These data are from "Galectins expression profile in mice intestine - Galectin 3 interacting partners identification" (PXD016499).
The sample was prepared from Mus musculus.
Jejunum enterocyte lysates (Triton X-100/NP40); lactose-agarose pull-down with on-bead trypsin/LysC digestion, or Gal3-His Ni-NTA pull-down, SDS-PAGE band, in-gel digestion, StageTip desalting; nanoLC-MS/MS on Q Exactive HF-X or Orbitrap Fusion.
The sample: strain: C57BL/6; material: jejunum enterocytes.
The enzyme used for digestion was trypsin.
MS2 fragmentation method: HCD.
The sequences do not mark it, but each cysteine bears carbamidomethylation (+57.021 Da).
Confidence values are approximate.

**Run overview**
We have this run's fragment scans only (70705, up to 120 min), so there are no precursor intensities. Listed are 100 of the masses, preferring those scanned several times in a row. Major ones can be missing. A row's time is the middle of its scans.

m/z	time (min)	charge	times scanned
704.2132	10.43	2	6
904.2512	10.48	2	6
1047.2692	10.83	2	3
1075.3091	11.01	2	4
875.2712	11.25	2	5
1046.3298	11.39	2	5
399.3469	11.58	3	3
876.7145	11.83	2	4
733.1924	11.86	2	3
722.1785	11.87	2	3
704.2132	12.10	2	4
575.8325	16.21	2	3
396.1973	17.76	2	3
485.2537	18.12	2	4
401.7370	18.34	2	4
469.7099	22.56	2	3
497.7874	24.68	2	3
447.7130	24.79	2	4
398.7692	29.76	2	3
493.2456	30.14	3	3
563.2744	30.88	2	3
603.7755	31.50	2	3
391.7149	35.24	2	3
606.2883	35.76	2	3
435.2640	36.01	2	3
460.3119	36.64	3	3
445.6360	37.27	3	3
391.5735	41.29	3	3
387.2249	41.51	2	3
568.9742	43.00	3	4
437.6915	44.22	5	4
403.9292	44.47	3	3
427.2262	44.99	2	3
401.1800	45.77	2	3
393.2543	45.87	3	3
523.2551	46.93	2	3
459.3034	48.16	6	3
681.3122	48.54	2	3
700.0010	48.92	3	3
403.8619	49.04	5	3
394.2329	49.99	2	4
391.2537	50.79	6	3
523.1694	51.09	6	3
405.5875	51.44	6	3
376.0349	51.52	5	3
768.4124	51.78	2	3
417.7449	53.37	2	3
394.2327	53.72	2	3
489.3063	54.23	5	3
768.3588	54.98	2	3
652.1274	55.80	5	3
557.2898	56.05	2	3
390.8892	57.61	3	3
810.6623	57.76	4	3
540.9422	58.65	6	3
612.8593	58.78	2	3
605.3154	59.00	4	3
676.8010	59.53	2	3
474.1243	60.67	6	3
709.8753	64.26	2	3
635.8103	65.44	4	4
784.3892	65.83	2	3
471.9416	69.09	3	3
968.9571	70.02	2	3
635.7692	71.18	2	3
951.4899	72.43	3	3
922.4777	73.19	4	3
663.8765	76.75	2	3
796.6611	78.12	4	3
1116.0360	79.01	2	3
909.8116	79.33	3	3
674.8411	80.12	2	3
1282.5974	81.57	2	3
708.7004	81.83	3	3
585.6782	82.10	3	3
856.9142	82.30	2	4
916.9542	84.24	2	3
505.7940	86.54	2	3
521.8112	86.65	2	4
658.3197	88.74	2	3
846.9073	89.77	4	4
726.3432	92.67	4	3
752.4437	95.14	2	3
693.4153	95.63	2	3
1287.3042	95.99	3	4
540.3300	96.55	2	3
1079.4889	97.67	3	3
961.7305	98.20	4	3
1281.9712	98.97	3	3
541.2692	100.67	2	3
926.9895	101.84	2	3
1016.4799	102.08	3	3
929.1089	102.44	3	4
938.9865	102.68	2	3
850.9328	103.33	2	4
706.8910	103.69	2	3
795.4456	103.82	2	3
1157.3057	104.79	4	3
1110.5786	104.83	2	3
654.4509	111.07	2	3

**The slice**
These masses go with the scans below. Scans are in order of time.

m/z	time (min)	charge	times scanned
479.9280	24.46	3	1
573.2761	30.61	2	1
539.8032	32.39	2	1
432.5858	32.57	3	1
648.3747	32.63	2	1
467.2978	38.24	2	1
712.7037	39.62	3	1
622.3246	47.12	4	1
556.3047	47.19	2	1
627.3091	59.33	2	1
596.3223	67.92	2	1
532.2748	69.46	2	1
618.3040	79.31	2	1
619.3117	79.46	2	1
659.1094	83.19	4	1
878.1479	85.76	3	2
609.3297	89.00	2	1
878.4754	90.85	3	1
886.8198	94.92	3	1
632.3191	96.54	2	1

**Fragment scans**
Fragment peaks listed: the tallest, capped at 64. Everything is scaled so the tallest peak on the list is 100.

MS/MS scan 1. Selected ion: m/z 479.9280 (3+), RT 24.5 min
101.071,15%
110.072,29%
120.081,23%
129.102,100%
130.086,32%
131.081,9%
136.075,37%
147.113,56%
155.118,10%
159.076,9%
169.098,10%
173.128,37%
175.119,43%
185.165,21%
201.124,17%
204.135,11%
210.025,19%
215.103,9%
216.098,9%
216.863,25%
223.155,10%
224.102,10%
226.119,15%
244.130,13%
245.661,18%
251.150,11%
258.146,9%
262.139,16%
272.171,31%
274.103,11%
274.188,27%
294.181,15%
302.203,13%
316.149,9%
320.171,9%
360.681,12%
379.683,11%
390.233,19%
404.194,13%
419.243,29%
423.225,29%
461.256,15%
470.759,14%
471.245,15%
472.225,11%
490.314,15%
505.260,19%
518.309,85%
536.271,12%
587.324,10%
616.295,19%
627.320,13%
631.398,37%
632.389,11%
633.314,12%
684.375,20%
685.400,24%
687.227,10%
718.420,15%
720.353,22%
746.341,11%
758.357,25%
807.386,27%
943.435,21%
Fragment ions: 147.113: y1 +K, 262.139: y2 +D, 390.233: y3 +K, 505.260: y4 +D, 633.314: y5 +Q, 720.353: y6 +S, 360.681: y6++, 807.386: y7 +S, 404.194: y7++, 320.171: b2 +YR, 419.243: b3 +V, 518.309: b4 +V, 631.398: b5 +L, 718.420: b6 +S, 129.102: y1-H2O, 130.086: y1-NH3, 244.130: y2-H2O, 616.295: y5-NH3, 490.314: a4, 101.071: imm Q, 136.075: imm Y
Sequence: YRVVLSSQDKDK
Confidence: near certain, 99%
Next best: none

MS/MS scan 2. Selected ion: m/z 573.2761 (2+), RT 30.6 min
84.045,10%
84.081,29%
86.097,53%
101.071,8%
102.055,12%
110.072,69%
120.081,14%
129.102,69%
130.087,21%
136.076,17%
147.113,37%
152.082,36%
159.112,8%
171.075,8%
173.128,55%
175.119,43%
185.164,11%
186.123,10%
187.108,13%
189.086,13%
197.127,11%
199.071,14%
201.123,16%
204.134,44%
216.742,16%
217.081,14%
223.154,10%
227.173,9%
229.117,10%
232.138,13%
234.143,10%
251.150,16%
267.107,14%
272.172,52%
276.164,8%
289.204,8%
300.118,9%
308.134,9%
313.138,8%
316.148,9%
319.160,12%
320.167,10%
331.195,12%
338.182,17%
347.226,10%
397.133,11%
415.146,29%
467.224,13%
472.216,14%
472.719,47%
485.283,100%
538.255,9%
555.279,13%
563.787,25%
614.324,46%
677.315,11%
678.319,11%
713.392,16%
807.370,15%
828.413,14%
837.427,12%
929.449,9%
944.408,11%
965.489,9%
Fragment ions: 175.119: y1 +R, 232.138: y2 +G, 485.283: y5 +PGV, 614.324: y6 +E, 713.392: y7 +V, 828.413: y8 +D, 217.081: b2 +ES, 199.071: b2-H2O, 300.118: b3-H2O, 415.146: b4-H2O, 102.055: a1, 189.086: a2, 316.148: internal-TDV, 84.045: imm E-H2O
Sequence: ESTDVEPGVGR
Confidence: near certain, 99%
Next best: none

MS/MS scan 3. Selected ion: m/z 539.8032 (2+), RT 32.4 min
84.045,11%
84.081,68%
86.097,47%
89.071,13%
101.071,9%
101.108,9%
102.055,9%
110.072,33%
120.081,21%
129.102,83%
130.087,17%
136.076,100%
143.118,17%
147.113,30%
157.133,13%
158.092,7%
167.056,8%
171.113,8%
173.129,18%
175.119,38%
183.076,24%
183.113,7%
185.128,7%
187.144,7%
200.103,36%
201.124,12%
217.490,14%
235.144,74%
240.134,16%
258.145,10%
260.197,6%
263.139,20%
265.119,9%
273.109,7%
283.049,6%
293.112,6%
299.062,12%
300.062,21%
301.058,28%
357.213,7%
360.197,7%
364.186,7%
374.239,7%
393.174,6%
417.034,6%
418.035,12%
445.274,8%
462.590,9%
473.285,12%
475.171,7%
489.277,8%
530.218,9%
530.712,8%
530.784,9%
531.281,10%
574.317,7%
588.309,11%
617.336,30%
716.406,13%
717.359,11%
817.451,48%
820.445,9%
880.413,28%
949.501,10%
Fragment ions: 147.113: y1 +K, 260.197: y2 +L, 374.239: y3 +N, 445.274: y4 +A, 574.317: y5 +E, 820.445: y7 +VF, 949.501: y8 +E, 258.145: b2 +KE, 357.213: b3 +V, 129.102: y1-H2O, 130.087: y1-NH3, 240.134: b2-H2O, 101.108: a1, 530.784: prec-NH3++, 84.045: imm E-H2O, 84.081: imm K-NH3, 86.097: imm L/I, 102.055: imm E, 120.081: imm F, 531.281: prec-NH3++ iso1
Sequence: KEVFEANLK with an M+1 precursor
Confidence: near certain, 98%
Next best: none

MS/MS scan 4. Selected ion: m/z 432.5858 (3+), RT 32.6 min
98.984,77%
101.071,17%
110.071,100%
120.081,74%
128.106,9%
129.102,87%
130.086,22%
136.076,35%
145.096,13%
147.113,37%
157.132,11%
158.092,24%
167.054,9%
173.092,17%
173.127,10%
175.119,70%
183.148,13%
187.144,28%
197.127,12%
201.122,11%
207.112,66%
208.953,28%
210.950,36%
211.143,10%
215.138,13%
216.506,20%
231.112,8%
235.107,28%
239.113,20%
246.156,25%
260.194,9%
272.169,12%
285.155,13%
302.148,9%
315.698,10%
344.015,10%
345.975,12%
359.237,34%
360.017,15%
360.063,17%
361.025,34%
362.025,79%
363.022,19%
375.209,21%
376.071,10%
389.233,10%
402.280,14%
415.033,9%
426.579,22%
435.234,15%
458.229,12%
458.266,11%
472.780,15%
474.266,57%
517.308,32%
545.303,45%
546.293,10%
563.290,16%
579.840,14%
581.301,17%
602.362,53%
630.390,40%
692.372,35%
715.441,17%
Fragment ions: 175.119: y1 +R, 359.237: y3 +AI, 474.266: y4 +D, 602.362: y5 +K, 715.441: y6 +I, 472.780: y8++ +TQ, 579.840: y10++ +TL, 239.113: b2 +HT, 581.301: b5 +LTQ, 158.092: y1-NH3, 435.234: b4-H2O, 563.290: b5-H2O, 426.579: prec-H2O+++, 101.071: imm Q, 110.071: imm H
Sequence: HTLTQIKDAIR
Confidence: near certain, 99%
Next best: none

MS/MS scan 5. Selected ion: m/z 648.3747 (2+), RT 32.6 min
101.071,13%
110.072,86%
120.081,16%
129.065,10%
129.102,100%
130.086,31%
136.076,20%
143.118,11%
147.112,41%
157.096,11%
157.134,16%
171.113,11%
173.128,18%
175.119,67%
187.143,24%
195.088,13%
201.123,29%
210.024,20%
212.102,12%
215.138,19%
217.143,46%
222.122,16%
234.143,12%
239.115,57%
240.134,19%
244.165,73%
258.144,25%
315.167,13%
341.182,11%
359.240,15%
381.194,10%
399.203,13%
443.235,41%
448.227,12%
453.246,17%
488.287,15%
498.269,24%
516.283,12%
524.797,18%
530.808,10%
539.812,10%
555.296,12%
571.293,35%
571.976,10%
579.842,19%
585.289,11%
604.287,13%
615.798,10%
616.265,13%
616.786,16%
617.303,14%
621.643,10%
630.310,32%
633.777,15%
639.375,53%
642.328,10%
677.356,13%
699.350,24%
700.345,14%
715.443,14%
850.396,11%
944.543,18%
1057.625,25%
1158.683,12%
Same neutral mass as scan 4, at another charge and at about the same time. Shared peaks include scan 4's b2, y1, y3, y6 and y10++.
Fragment ions: 175.119: y1 +R, 359.240: y3 +AI, 715.443: y6 +IKD, 944.543: y8 +TQ, 1057.625: y9 +L, 1158.683: y10 +T, 579.842: y10++, 239.115: b2 +HT, 453.246: b4 +LT, 677.356: b6-NH3, 639.375: prec-H2O++, 315.167: internal-KDA, 101.071: imm Q, 110.072: imm H
Sequence: HTLTQIKDAIR
Confidence: near certain, 99%
Next best: none

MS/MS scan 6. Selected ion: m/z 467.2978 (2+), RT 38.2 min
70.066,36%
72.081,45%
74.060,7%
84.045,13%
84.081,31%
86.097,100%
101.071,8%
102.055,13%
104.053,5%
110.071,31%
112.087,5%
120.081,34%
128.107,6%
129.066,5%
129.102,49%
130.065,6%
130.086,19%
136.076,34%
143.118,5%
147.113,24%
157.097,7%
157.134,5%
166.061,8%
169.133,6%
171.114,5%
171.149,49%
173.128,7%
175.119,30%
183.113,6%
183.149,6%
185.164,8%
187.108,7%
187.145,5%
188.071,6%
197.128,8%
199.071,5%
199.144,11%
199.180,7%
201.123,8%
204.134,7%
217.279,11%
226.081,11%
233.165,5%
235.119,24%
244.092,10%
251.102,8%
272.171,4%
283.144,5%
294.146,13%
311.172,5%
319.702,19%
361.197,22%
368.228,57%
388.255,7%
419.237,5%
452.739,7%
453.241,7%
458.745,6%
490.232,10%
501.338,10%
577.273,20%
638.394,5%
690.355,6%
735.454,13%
Fragment ions: 147.113: y1 +K, 204.134: y2 +G, 388.255: y4 +AL, 501.338: y5 +L, 638.394: y6 +H, 319.702: y6++, 735.454: y7 +P, 368.228: y7++, 199.144: b2 +VV, 129.102: y1-H2O, 130.086: y1-NH3, 187.108: y2-NH3, 171.149: a2, 143.118: internal-LG-CO, 169.133: internal-VP-CO, 171.114: internal-LG, 197.128: internal-VP, 235.119: internal-PH, 419.237: internal-PHLA, 70.066: imm P, 72.081: imm V, 84.081: imm K-NH3, 86.097: imm L/I, 110.071: imm H
Sequence: VVPHLALGK
Confidence: near certain, 99%
Next best: none

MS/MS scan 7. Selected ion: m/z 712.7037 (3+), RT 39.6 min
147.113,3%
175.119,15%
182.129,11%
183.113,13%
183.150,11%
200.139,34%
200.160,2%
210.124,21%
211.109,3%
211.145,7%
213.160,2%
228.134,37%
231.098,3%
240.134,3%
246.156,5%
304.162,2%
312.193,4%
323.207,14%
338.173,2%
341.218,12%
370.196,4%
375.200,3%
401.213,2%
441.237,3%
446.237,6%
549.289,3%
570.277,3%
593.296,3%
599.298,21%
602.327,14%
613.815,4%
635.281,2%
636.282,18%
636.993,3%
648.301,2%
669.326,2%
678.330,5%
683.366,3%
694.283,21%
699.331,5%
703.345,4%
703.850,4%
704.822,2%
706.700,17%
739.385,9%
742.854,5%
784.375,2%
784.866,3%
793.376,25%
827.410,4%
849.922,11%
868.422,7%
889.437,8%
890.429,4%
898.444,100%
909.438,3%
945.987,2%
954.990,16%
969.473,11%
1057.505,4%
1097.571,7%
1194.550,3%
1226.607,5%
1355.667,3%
Fragment ions: 175.119: y1 +R, 304.162: y2 +E, 375.200: y3 +A, 446.237: y4 +A, 602.327: y6 +GV, 739.385: y7 +H, 370.196: y7++, 868.422: y8 +E, 969.473: y9 +T, 1097.571: y10 +K, 549.289: y10++, 1226.607: y11 +E, 613.815: y11++, 1355.667: y12 +E, 678.330: y12++, 742.854: y13++ +E, 793.376: y14++ +T, 849.922: y15++ +L, 898.444: y16++ +P, 599.298: y16+++, 954.990: y17++ +I, 636.993: y17+++, 228.134: b2 +QV, 341.218: b3 +I, 669.326: y12-H2O++, 784.375: y14-H2O++, 784.866: y14-NH3++, 889.437: y16-H2O++, 945.987: y17-H2O++, 210.124: b2-H2O, 211.109: b2-NH3, 323.207: b3-H2O, 200.139: a2, 706.700: prec-H2O+++, 183.150: internal-IP-CO, 211.145: internal-IP, 213.160: internal-VI, 231.098: internal-TE, 312.193: internal-PLT, 441.237: internal-PLTE, 570.277: internal-PLTEE
Sequence: QVIPLTEEEKTEHGVAAER
Confidence: near certain, 99%
Next best: none

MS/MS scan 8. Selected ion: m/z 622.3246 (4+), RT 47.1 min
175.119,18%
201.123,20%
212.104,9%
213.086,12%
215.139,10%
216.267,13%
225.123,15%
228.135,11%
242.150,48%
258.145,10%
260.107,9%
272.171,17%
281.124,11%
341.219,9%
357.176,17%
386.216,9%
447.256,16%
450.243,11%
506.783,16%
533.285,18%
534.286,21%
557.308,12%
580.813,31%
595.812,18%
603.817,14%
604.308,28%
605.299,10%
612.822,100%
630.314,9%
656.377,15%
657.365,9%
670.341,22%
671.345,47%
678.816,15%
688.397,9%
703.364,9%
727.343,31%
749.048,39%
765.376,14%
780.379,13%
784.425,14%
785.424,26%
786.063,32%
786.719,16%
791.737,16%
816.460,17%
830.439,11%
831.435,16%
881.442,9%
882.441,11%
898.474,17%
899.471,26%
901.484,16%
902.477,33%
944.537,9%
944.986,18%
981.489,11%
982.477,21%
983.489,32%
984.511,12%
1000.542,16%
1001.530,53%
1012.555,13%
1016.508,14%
Fragment ions: 447.256: y4, 688.397: y6 +QI, 816.460: y7 +Q, 944.537: y8 +K, 580.813: y10++ +SE, 944.986: y17++, 630.314: y17+++, 749.048: y20+++ +DLQ, 791.737: y21+++ +Q, 242.150: b2 +LQ, 357.176: b3 +D, 258.145: y2-NH3, 225.123: b2-NH3
Sequence: LQDLQGEKDALDSEKQQITAQK
Confidence: very likely, 90%
Next best: none

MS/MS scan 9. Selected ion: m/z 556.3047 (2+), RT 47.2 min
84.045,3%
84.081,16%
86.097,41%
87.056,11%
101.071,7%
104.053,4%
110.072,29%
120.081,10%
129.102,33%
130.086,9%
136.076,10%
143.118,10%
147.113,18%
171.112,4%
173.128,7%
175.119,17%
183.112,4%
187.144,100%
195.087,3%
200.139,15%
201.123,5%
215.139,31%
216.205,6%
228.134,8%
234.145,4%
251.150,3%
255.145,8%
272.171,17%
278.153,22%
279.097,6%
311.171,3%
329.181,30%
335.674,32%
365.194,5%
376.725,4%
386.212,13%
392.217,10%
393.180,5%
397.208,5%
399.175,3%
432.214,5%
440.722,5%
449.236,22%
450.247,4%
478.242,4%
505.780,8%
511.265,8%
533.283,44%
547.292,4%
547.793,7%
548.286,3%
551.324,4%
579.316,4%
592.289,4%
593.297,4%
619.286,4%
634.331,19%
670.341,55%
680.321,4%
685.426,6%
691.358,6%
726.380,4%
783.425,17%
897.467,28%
Fragment ions: 175.119: y1 +R, 272.171: y2 +P, 386.212: y3 +N, 533.283: y4 +F, 670.341: y5 +H, 335.674: y5++, 783.425: y6 +L, 392.217: y6++, 897.467: y7 +N, 449.236: y7++, 505.780: y8++ +L, 215.139: b2 +TL, 329.181: b3 +N, 255.145: y2-NH3, 440.722: y7-NH3++, 311.171: b3-H2O, 187.144: a2, 547.793: prec-NH3++, 200.139: internal-LN-CO, 228.134: internal-LN, 251.150: internal-LH, 365.194: internal-NLH, 399.175: internal-HFN, 86.097: imm L/I, 87.056: imm N, 110.072: imm H, 120.081: imm F
Sequence: TLNLHFNPR
Confidence: near certain, 99%
Next best: none

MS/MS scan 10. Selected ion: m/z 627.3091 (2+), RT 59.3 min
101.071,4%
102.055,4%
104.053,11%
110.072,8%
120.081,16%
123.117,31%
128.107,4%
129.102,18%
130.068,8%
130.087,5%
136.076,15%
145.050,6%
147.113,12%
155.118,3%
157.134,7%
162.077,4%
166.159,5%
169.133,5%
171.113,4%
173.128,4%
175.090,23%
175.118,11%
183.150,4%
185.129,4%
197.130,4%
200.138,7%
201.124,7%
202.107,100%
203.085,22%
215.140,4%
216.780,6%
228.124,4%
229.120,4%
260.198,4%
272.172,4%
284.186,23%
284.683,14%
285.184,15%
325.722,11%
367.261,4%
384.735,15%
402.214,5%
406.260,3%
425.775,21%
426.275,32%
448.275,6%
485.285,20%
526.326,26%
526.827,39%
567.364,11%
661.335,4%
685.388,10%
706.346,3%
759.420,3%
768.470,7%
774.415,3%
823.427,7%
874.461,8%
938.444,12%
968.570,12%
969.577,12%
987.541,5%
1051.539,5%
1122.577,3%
Fragment ions: 147.113: y1 +K, 260.198: y2 +L, 448.275: y4 +ST, 823.427: y7 +DM(+15.99)I, 938.444: y8 +D, 1051.539: y9 +L, 1122.577: y10 +A, 203.085: b2 +MA, 129.102: y1-H2O, 130.087: y1-NH3, 874.461: y8-CH4SO, 987.541: y9-CH4SO, 175.090: a2, 104.053: imm M
Sequence: MALDDM(+15.99)ISTLK
Confidence: near certain, 99%
Next best: none

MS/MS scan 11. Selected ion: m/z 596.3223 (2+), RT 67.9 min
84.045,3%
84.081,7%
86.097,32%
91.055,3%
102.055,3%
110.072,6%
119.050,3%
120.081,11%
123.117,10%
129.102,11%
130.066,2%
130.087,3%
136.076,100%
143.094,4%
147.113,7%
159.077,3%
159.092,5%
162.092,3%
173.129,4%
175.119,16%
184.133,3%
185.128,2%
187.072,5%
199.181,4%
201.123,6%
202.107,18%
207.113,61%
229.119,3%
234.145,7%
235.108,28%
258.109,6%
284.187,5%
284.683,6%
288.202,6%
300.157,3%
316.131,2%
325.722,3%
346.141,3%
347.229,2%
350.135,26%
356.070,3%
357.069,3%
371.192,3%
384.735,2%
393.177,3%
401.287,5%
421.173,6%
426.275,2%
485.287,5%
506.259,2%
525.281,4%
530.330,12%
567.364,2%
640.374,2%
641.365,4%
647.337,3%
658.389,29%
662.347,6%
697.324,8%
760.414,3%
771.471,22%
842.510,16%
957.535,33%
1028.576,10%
Fragment ions: 175.119: y1 +R, 288.202: y2 +I, 401.287: y3 +I, 530.330: y4 +E, 658.389: y5 +Q, 771.471: y6 +L, 842.510: y7 +A, 957.535: y8 +D, 1028.576: y9 +A, 235.108: b2 +YA, 350.135: b3 +D, 421.173: b4 +A, 640.374: y5-H2O, 641.365: y5-NH3, 207.113: a2, 393.177: a4, 159.077: internal-AD-CO, 185.128: internal-AL, 187.072: internal-AD, 258.109: internal-QE, 300.157: internal-DAL, 371.192: internal-LQE, 84.045: imm E-H2O, 86.097: imm L/I, 102.055: imm E, 136.076: imm Y
Sequence: YADALQEIIR
Confidence: near certain, 99%
Next best: none

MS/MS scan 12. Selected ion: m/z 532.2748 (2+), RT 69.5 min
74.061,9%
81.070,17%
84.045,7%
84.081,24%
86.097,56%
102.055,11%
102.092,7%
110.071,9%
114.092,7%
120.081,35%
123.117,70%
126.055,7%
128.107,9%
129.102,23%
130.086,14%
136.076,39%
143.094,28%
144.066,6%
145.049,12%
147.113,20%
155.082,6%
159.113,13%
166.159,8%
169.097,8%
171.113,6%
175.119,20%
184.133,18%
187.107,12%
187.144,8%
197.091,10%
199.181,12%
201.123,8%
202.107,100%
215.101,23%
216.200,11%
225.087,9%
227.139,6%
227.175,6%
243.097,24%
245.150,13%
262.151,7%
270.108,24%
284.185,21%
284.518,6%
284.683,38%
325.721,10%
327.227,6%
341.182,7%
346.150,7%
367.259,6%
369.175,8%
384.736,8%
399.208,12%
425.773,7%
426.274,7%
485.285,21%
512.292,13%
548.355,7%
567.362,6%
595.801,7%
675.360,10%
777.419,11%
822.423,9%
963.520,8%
Fragment ions: 147.113: y1 +K, 215.101: b2 +(+42.01)-AT, 129.102: y1-H2O, 130.086: y1-NH3, 197.091: b2-H2O, 187.107: a2, 74.061: imm T, 84.081: imm K-NH3, 86.097: imm L/I, 120.081: imm F
Sequence: (+42.01)-ATNFNDIVK
Confidence: very likely, 90%
Next best: none

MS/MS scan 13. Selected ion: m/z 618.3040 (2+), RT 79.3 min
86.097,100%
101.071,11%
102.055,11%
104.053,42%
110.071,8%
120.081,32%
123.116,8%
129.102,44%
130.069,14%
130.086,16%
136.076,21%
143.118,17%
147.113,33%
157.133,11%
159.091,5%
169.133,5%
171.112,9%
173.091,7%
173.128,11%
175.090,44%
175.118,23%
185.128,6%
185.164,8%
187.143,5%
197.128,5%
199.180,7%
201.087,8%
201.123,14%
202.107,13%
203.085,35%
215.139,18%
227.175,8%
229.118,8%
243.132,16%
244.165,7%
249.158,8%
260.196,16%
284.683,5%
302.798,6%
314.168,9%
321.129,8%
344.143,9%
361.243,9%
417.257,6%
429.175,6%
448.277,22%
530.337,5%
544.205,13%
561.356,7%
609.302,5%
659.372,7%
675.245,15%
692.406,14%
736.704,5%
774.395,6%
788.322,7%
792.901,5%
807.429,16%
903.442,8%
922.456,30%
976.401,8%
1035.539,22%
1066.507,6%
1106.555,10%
Fragment ions: no ion series assigned
Sequence: unassigned

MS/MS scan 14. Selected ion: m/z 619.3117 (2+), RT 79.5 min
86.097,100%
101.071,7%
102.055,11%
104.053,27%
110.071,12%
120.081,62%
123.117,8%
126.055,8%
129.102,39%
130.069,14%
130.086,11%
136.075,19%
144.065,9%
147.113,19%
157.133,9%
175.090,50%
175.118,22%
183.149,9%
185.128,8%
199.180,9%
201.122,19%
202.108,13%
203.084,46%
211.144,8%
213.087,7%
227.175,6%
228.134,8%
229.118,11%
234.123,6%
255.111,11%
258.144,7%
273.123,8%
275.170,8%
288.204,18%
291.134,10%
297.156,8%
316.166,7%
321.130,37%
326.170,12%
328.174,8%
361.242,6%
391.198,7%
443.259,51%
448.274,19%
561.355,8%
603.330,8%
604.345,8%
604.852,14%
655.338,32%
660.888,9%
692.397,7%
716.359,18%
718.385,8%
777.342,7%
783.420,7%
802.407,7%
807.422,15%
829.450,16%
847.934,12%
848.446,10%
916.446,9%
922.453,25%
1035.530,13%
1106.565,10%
Against scan 10, this peptide measures about 15.99 Da lighter. Shared peaks include that scan's b2, y1 and y4. Moved by the same mass: scan 10's y7 to 807.422, y8 to 922.453, y9 to 1035.530, y10 to 1106.565.
Fragment ions: 147.113: y1 +K, 361.242: y3 +TL, 448.274: y4 +S, 561.355: y5 +I, 692.397: y6 +M, 807.422: y7 +D, 922.453: y8 +D, 1035.530: y9 +L, 1106.565: y10 +A, 203.084: b2 +MA, 316.166: b3 +L, 129.102: y1-H2O, 130.086: y1-NH3, 175.090: a2, 86.097: imm L/I, 104.053: imm M
Sequence: MALDDMISTLK
Confidence: near certain, 99%
Next best: none
Probably mixed in: DKFPEVIINFPDPAQK (3+, m/z 620.00): 275.170: y2, 391.198: b3, 443.259: y4, 655.338: y6, 716.359: b6, 802.407: y7, 916.446: y8

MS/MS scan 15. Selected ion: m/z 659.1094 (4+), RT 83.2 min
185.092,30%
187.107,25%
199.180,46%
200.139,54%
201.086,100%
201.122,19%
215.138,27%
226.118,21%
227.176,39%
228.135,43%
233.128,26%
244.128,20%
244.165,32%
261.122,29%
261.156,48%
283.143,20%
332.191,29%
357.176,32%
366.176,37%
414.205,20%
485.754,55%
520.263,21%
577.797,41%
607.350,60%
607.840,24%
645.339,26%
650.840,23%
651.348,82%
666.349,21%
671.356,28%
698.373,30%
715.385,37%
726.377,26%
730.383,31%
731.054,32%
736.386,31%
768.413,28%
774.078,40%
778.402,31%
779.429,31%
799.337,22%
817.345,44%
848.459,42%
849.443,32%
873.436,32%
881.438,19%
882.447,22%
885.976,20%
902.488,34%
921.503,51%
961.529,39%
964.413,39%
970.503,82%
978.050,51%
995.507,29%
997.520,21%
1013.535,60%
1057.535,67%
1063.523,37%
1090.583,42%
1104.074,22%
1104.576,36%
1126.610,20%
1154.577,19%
Fragment ions: 261.156: y2 +NK, 332.191: y3 +A, 607.350: y10++, 715.385: y12++ +TD, 885.976: y15++ +DLL, 921.503: y16++ +A, 978.050: y17++ +L, 1104.074: y19++ +N(+0.98)H, 736.386: y19+++, 774.078: y20+++ +I, 201.086: b2 +AE, 730.383: b19+++, 244.128: y2-NH3, 366.176: internal-IN(+0.98)H, 414.205: internal-QRE, 1104.576: y19++ iso1
Sequence: AEIIN(+0.98)HLADLLTDQREEILLANK
Confidence: likely, 80%
Next best: AEIINHLADLLTDQREEILLANK with an M+1 precursor [long shot, 10%]

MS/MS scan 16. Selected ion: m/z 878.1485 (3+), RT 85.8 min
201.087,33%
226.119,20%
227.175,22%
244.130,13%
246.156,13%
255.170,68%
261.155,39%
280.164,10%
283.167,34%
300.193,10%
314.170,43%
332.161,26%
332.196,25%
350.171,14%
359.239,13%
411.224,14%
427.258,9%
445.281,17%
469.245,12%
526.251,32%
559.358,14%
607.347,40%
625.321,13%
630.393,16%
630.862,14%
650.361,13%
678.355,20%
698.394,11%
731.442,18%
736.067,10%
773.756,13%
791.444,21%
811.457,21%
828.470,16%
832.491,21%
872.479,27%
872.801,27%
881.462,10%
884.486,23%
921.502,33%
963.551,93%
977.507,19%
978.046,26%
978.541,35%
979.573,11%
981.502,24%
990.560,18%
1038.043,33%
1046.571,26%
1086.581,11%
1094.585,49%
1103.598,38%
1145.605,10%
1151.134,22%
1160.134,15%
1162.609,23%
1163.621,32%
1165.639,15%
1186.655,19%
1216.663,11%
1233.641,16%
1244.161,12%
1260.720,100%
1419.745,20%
Fragment ions: 261.155: y2 +NK, 332.196: y3 +A, 445.281: y4 +L, 607.347: y10++, 828.470: y14++, 921.502: y16++ +AD, 978.046: y17++ +L, 1046.571: y18++ +H, 1103.598: y19++ +N, 1160.134: y20++ +I, 773.756: y20+++, 1216.663: y21++ +I, 811.457: y21+++, 201.087: b2 +AE, 314.170: b3 +I, 427.258: b4 +I, 678.355: b6 +NH, 791.444: b7 +L, 977.507: b9 +AD, 1419.745: b13, 981.502: b17++, 1038.043: b18++ +I, 1094.585: b19++ +L, 1151.134: b20++ +L, 1186.655: b21++ +A, 244.130: y2-NH3, 650.361: a6, 872.479: prec-NH3+++, 227.175: internal-II, 978.541: y17++ iso1
Sequence: AEIINHLADLLTDQREEILLANK
Confidence: near certain, 99%
Next best: none

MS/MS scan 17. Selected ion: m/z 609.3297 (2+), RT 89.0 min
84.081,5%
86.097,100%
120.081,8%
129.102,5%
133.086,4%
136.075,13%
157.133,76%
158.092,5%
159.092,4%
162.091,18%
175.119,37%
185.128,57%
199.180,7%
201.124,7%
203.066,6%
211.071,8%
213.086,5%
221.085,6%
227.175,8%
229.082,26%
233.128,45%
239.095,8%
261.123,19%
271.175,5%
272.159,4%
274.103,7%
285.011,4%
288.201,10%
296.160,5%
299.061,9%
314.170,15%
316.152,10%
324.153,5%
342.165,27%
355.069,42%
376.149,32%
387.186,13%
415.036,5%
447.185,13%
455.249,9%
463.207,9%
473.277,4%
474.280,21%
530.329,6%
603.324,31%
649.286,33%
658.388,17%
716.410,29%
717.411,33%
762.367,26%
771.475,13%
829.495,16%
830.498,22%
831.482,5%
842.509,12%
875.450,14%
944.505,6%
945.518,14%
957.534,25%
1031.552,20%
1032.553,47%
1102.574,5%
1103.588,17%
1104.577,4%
Relative to scan 11, the neutral mass is about 26.01 Da heavier. The peaks in common include that scan's y1, y2, y4, y5, y6, y7 and y8. Shifted by that mass: scan 11's b2 to 261.123, b3 to 376.149, b4 to 447.185.
Fragment ions: 175.119: y1 +R, 288.201: y2 +I, 530.329: y4 +EI, 658.388: y5 +Q, 771.475: y6 +L, 842.509: y7 +A, 957.534: y8 +D, 261.123: b2 +(+26.02)-YA, 376.149: b3 +D, 447.185: b4 +A, 158.092: y1-NH3, 271.175: y2-NH3, 162.091: a1, 233.128: a2, 86.097: imm L/I, 136.075: imm Y
Sequence: (+26.02)-YADALQEIIR
Confidence: very likely, 85%
Next best: none

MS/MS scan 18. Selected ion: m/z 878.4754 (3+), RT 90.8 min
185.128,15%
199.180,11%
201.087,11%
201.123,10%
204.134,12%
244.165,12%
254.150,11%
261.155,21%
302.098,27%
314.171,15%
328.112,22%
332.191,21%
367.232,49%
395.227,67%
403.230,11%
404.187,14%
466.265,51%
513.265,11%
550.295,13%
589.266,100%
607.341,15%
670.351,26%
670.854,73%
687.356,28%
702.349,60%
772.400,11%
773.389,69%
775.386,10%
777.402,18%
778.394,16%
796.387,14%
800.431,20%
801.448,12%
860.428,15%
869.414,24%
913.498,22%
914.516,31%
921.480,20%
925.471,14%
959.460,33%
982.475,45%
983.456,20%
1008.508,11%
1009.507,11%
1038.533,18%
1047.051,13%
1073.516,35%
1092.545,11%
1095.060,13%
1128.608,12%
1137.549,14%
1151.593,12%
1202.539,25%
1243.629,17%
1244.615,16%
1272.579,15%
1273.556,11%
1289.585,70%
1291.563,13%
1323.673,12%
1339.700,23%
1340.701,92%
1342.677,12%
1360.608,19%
Fragment ions: 261.155: y2 +NK, 332.191: y3 +A, 607.341: y10++, 201.087: b2 +AE, 314.171: b3 +I, 1038.533: b18++, 1095.060: b19++ +L, 775.386: b7-NH3, 702.349: b13-NH3++
Sequence: AEIIN(+0.98)HLADLLTDQREEILLANK
Confidence: long shot, 30%
Next best: none

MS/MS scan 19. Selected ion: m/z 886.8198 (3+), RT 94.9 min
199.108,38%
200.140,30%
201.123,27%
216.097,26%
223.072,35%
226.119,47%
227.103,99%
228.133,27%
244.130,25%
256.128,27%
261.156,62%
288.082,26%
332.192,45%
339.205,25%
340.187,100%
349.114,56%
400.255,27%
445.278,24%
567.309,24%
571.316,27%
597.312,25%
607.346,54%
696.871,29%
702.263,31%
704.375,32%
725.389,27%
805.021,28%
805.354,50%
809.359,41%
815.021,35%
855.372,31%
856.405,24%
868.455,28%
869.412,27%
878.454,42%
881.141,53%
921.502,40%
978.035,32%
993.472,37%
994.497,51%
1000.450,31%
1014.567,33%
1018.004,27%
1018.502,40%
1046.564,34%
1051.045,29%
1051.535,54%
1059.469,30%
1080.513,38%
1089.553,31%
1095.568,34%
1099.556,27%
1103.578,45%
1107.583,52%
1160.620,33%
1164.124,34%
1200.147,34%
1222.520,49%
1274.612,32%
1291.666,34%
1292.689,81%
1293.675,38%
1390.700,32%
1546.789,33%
Against scan 16, this peptide measures about 26.01 Da heavier. Shared peaks include that scan's y2, y3, y4, y10++, y16++, y17++, y18++ and y19++. Moved by the same mass, divided by the ion's charge: scan 16's b2 to 227.103, b3 to 340.187, b6 to 704.375, b17++ to 994.497, b18++ to 1051.045.
Fragment ions: 261.156: y2 +NK, 332.192: y3 +A, 445.278: y4 +L, 607.346: y10++, 921.502: y16++, 978.035: y17++ +L, 1046.564: y18++ +H, 1103.578: y19++ +N, 227.103: b2 +(+26.02)-AE, 340.187: b3 +I, 567.309: b5 +IN, 704.375: b6 +H, 994.497: b17++, 1051.045: b18++ +I, 1107.583: b19++ +L, 1164.124: b20++ +L, 244.130: y2-NH3, 199.108: a2, 881.141: prec-NH3+++
Sequence: (+26.02)-AEIINHLADLLTDQREEILLANK
Confidence: very likely, 85%
Next best: none

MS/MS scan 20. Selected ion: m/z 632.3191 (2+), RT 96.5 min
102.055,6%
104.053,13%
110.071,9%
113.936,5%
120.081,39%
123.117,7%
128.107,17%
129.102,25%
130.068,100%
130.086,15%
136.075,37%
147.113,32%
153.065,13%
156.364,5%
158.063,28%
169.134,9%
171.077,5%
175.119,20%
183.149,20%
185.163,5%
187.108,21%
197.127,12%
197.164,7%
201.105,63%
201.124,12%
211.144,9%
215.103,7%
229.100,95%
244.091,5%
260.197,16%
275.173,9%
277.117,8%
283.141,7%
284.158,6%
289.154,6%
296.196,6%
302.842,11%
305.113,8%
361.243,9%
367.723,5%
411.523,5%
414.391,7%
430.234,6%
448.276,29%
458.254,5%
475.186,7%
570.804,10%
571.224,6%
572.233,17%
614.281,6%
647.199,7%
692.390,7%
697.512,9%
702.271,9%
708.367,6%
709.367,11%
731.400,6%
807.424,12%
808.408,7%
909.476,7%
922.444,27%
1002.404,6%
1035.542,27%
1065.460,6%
Relative to scan 14, this peptide measures about 26.01 Da heavier. The peaks in common include that scan's y1, y3, y4, y6, y7, y8 and y9. Moved by the same mass: scan 14's b2 to 229.100.
Fragment ions: 147.113: y1 +K, 260.197: y2 +L, 361.243: y3 +T, 448.276: y4 +S, 692.390: y6 +MI, 807.424: y7 +D, 922.444: y8 +D, 1035.542: y9 +L, 158.063: b1 +(+26.02)-M, 229.100: b2 +A, 572.233: b5 +LDD, 129.102: y1-H2O, 130.086: y1-NH3, 130.068: a1, 201.105: a2, 201.124: internal-IS, 475.186: internal-LDDM, 104.053: imm M
Sequence: (+26.02)-MALDDMISTLK
Confidence: very likely, 90%
Next best: none

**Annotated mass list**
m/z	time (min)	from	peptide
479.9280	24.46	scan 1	YRVVLSSQDKDK
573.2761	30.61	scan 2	ESTDVEPGVGR
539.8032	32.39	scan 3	KEVFEANLK with an M+1 precursor
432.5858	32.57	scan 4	HTLTQIKDAIR
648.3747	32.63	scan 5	HTLTQIKDAIR
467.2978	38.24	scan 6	VVPHLALGK
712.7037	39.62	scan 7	QVIPLTEEEKTEHGVAAER
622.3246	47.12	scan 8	LQDLQGEKDALDSEKQQITAQK
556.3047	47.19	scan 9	TLNLHFNPR
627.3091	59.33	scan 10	MALDDM(+15.99)ISTLK
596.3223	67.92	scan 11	YADALQEIIR
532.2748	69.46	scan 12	(+42.01)-ATNFNDIVK
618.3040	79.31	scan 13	unknown
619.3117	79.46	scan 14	MALDDMISTLK
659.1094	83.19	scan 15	AEIIN(+0.98)HLADLLTDQREEILLANK (uncertain)
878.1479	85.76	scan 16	AEIINHLADLLTDQREEILLANK
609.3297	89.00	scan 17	(+26.02)-YADALQEIIR
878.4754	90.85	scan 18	AEIIN(+0.98)HLADLLTDQREEILLANK (only a guess)
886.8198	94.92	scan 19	(+26.02)-AEIINHLADLLTDQREEILLANK
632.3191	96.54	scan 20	(+26.02)-MALDDMISTLK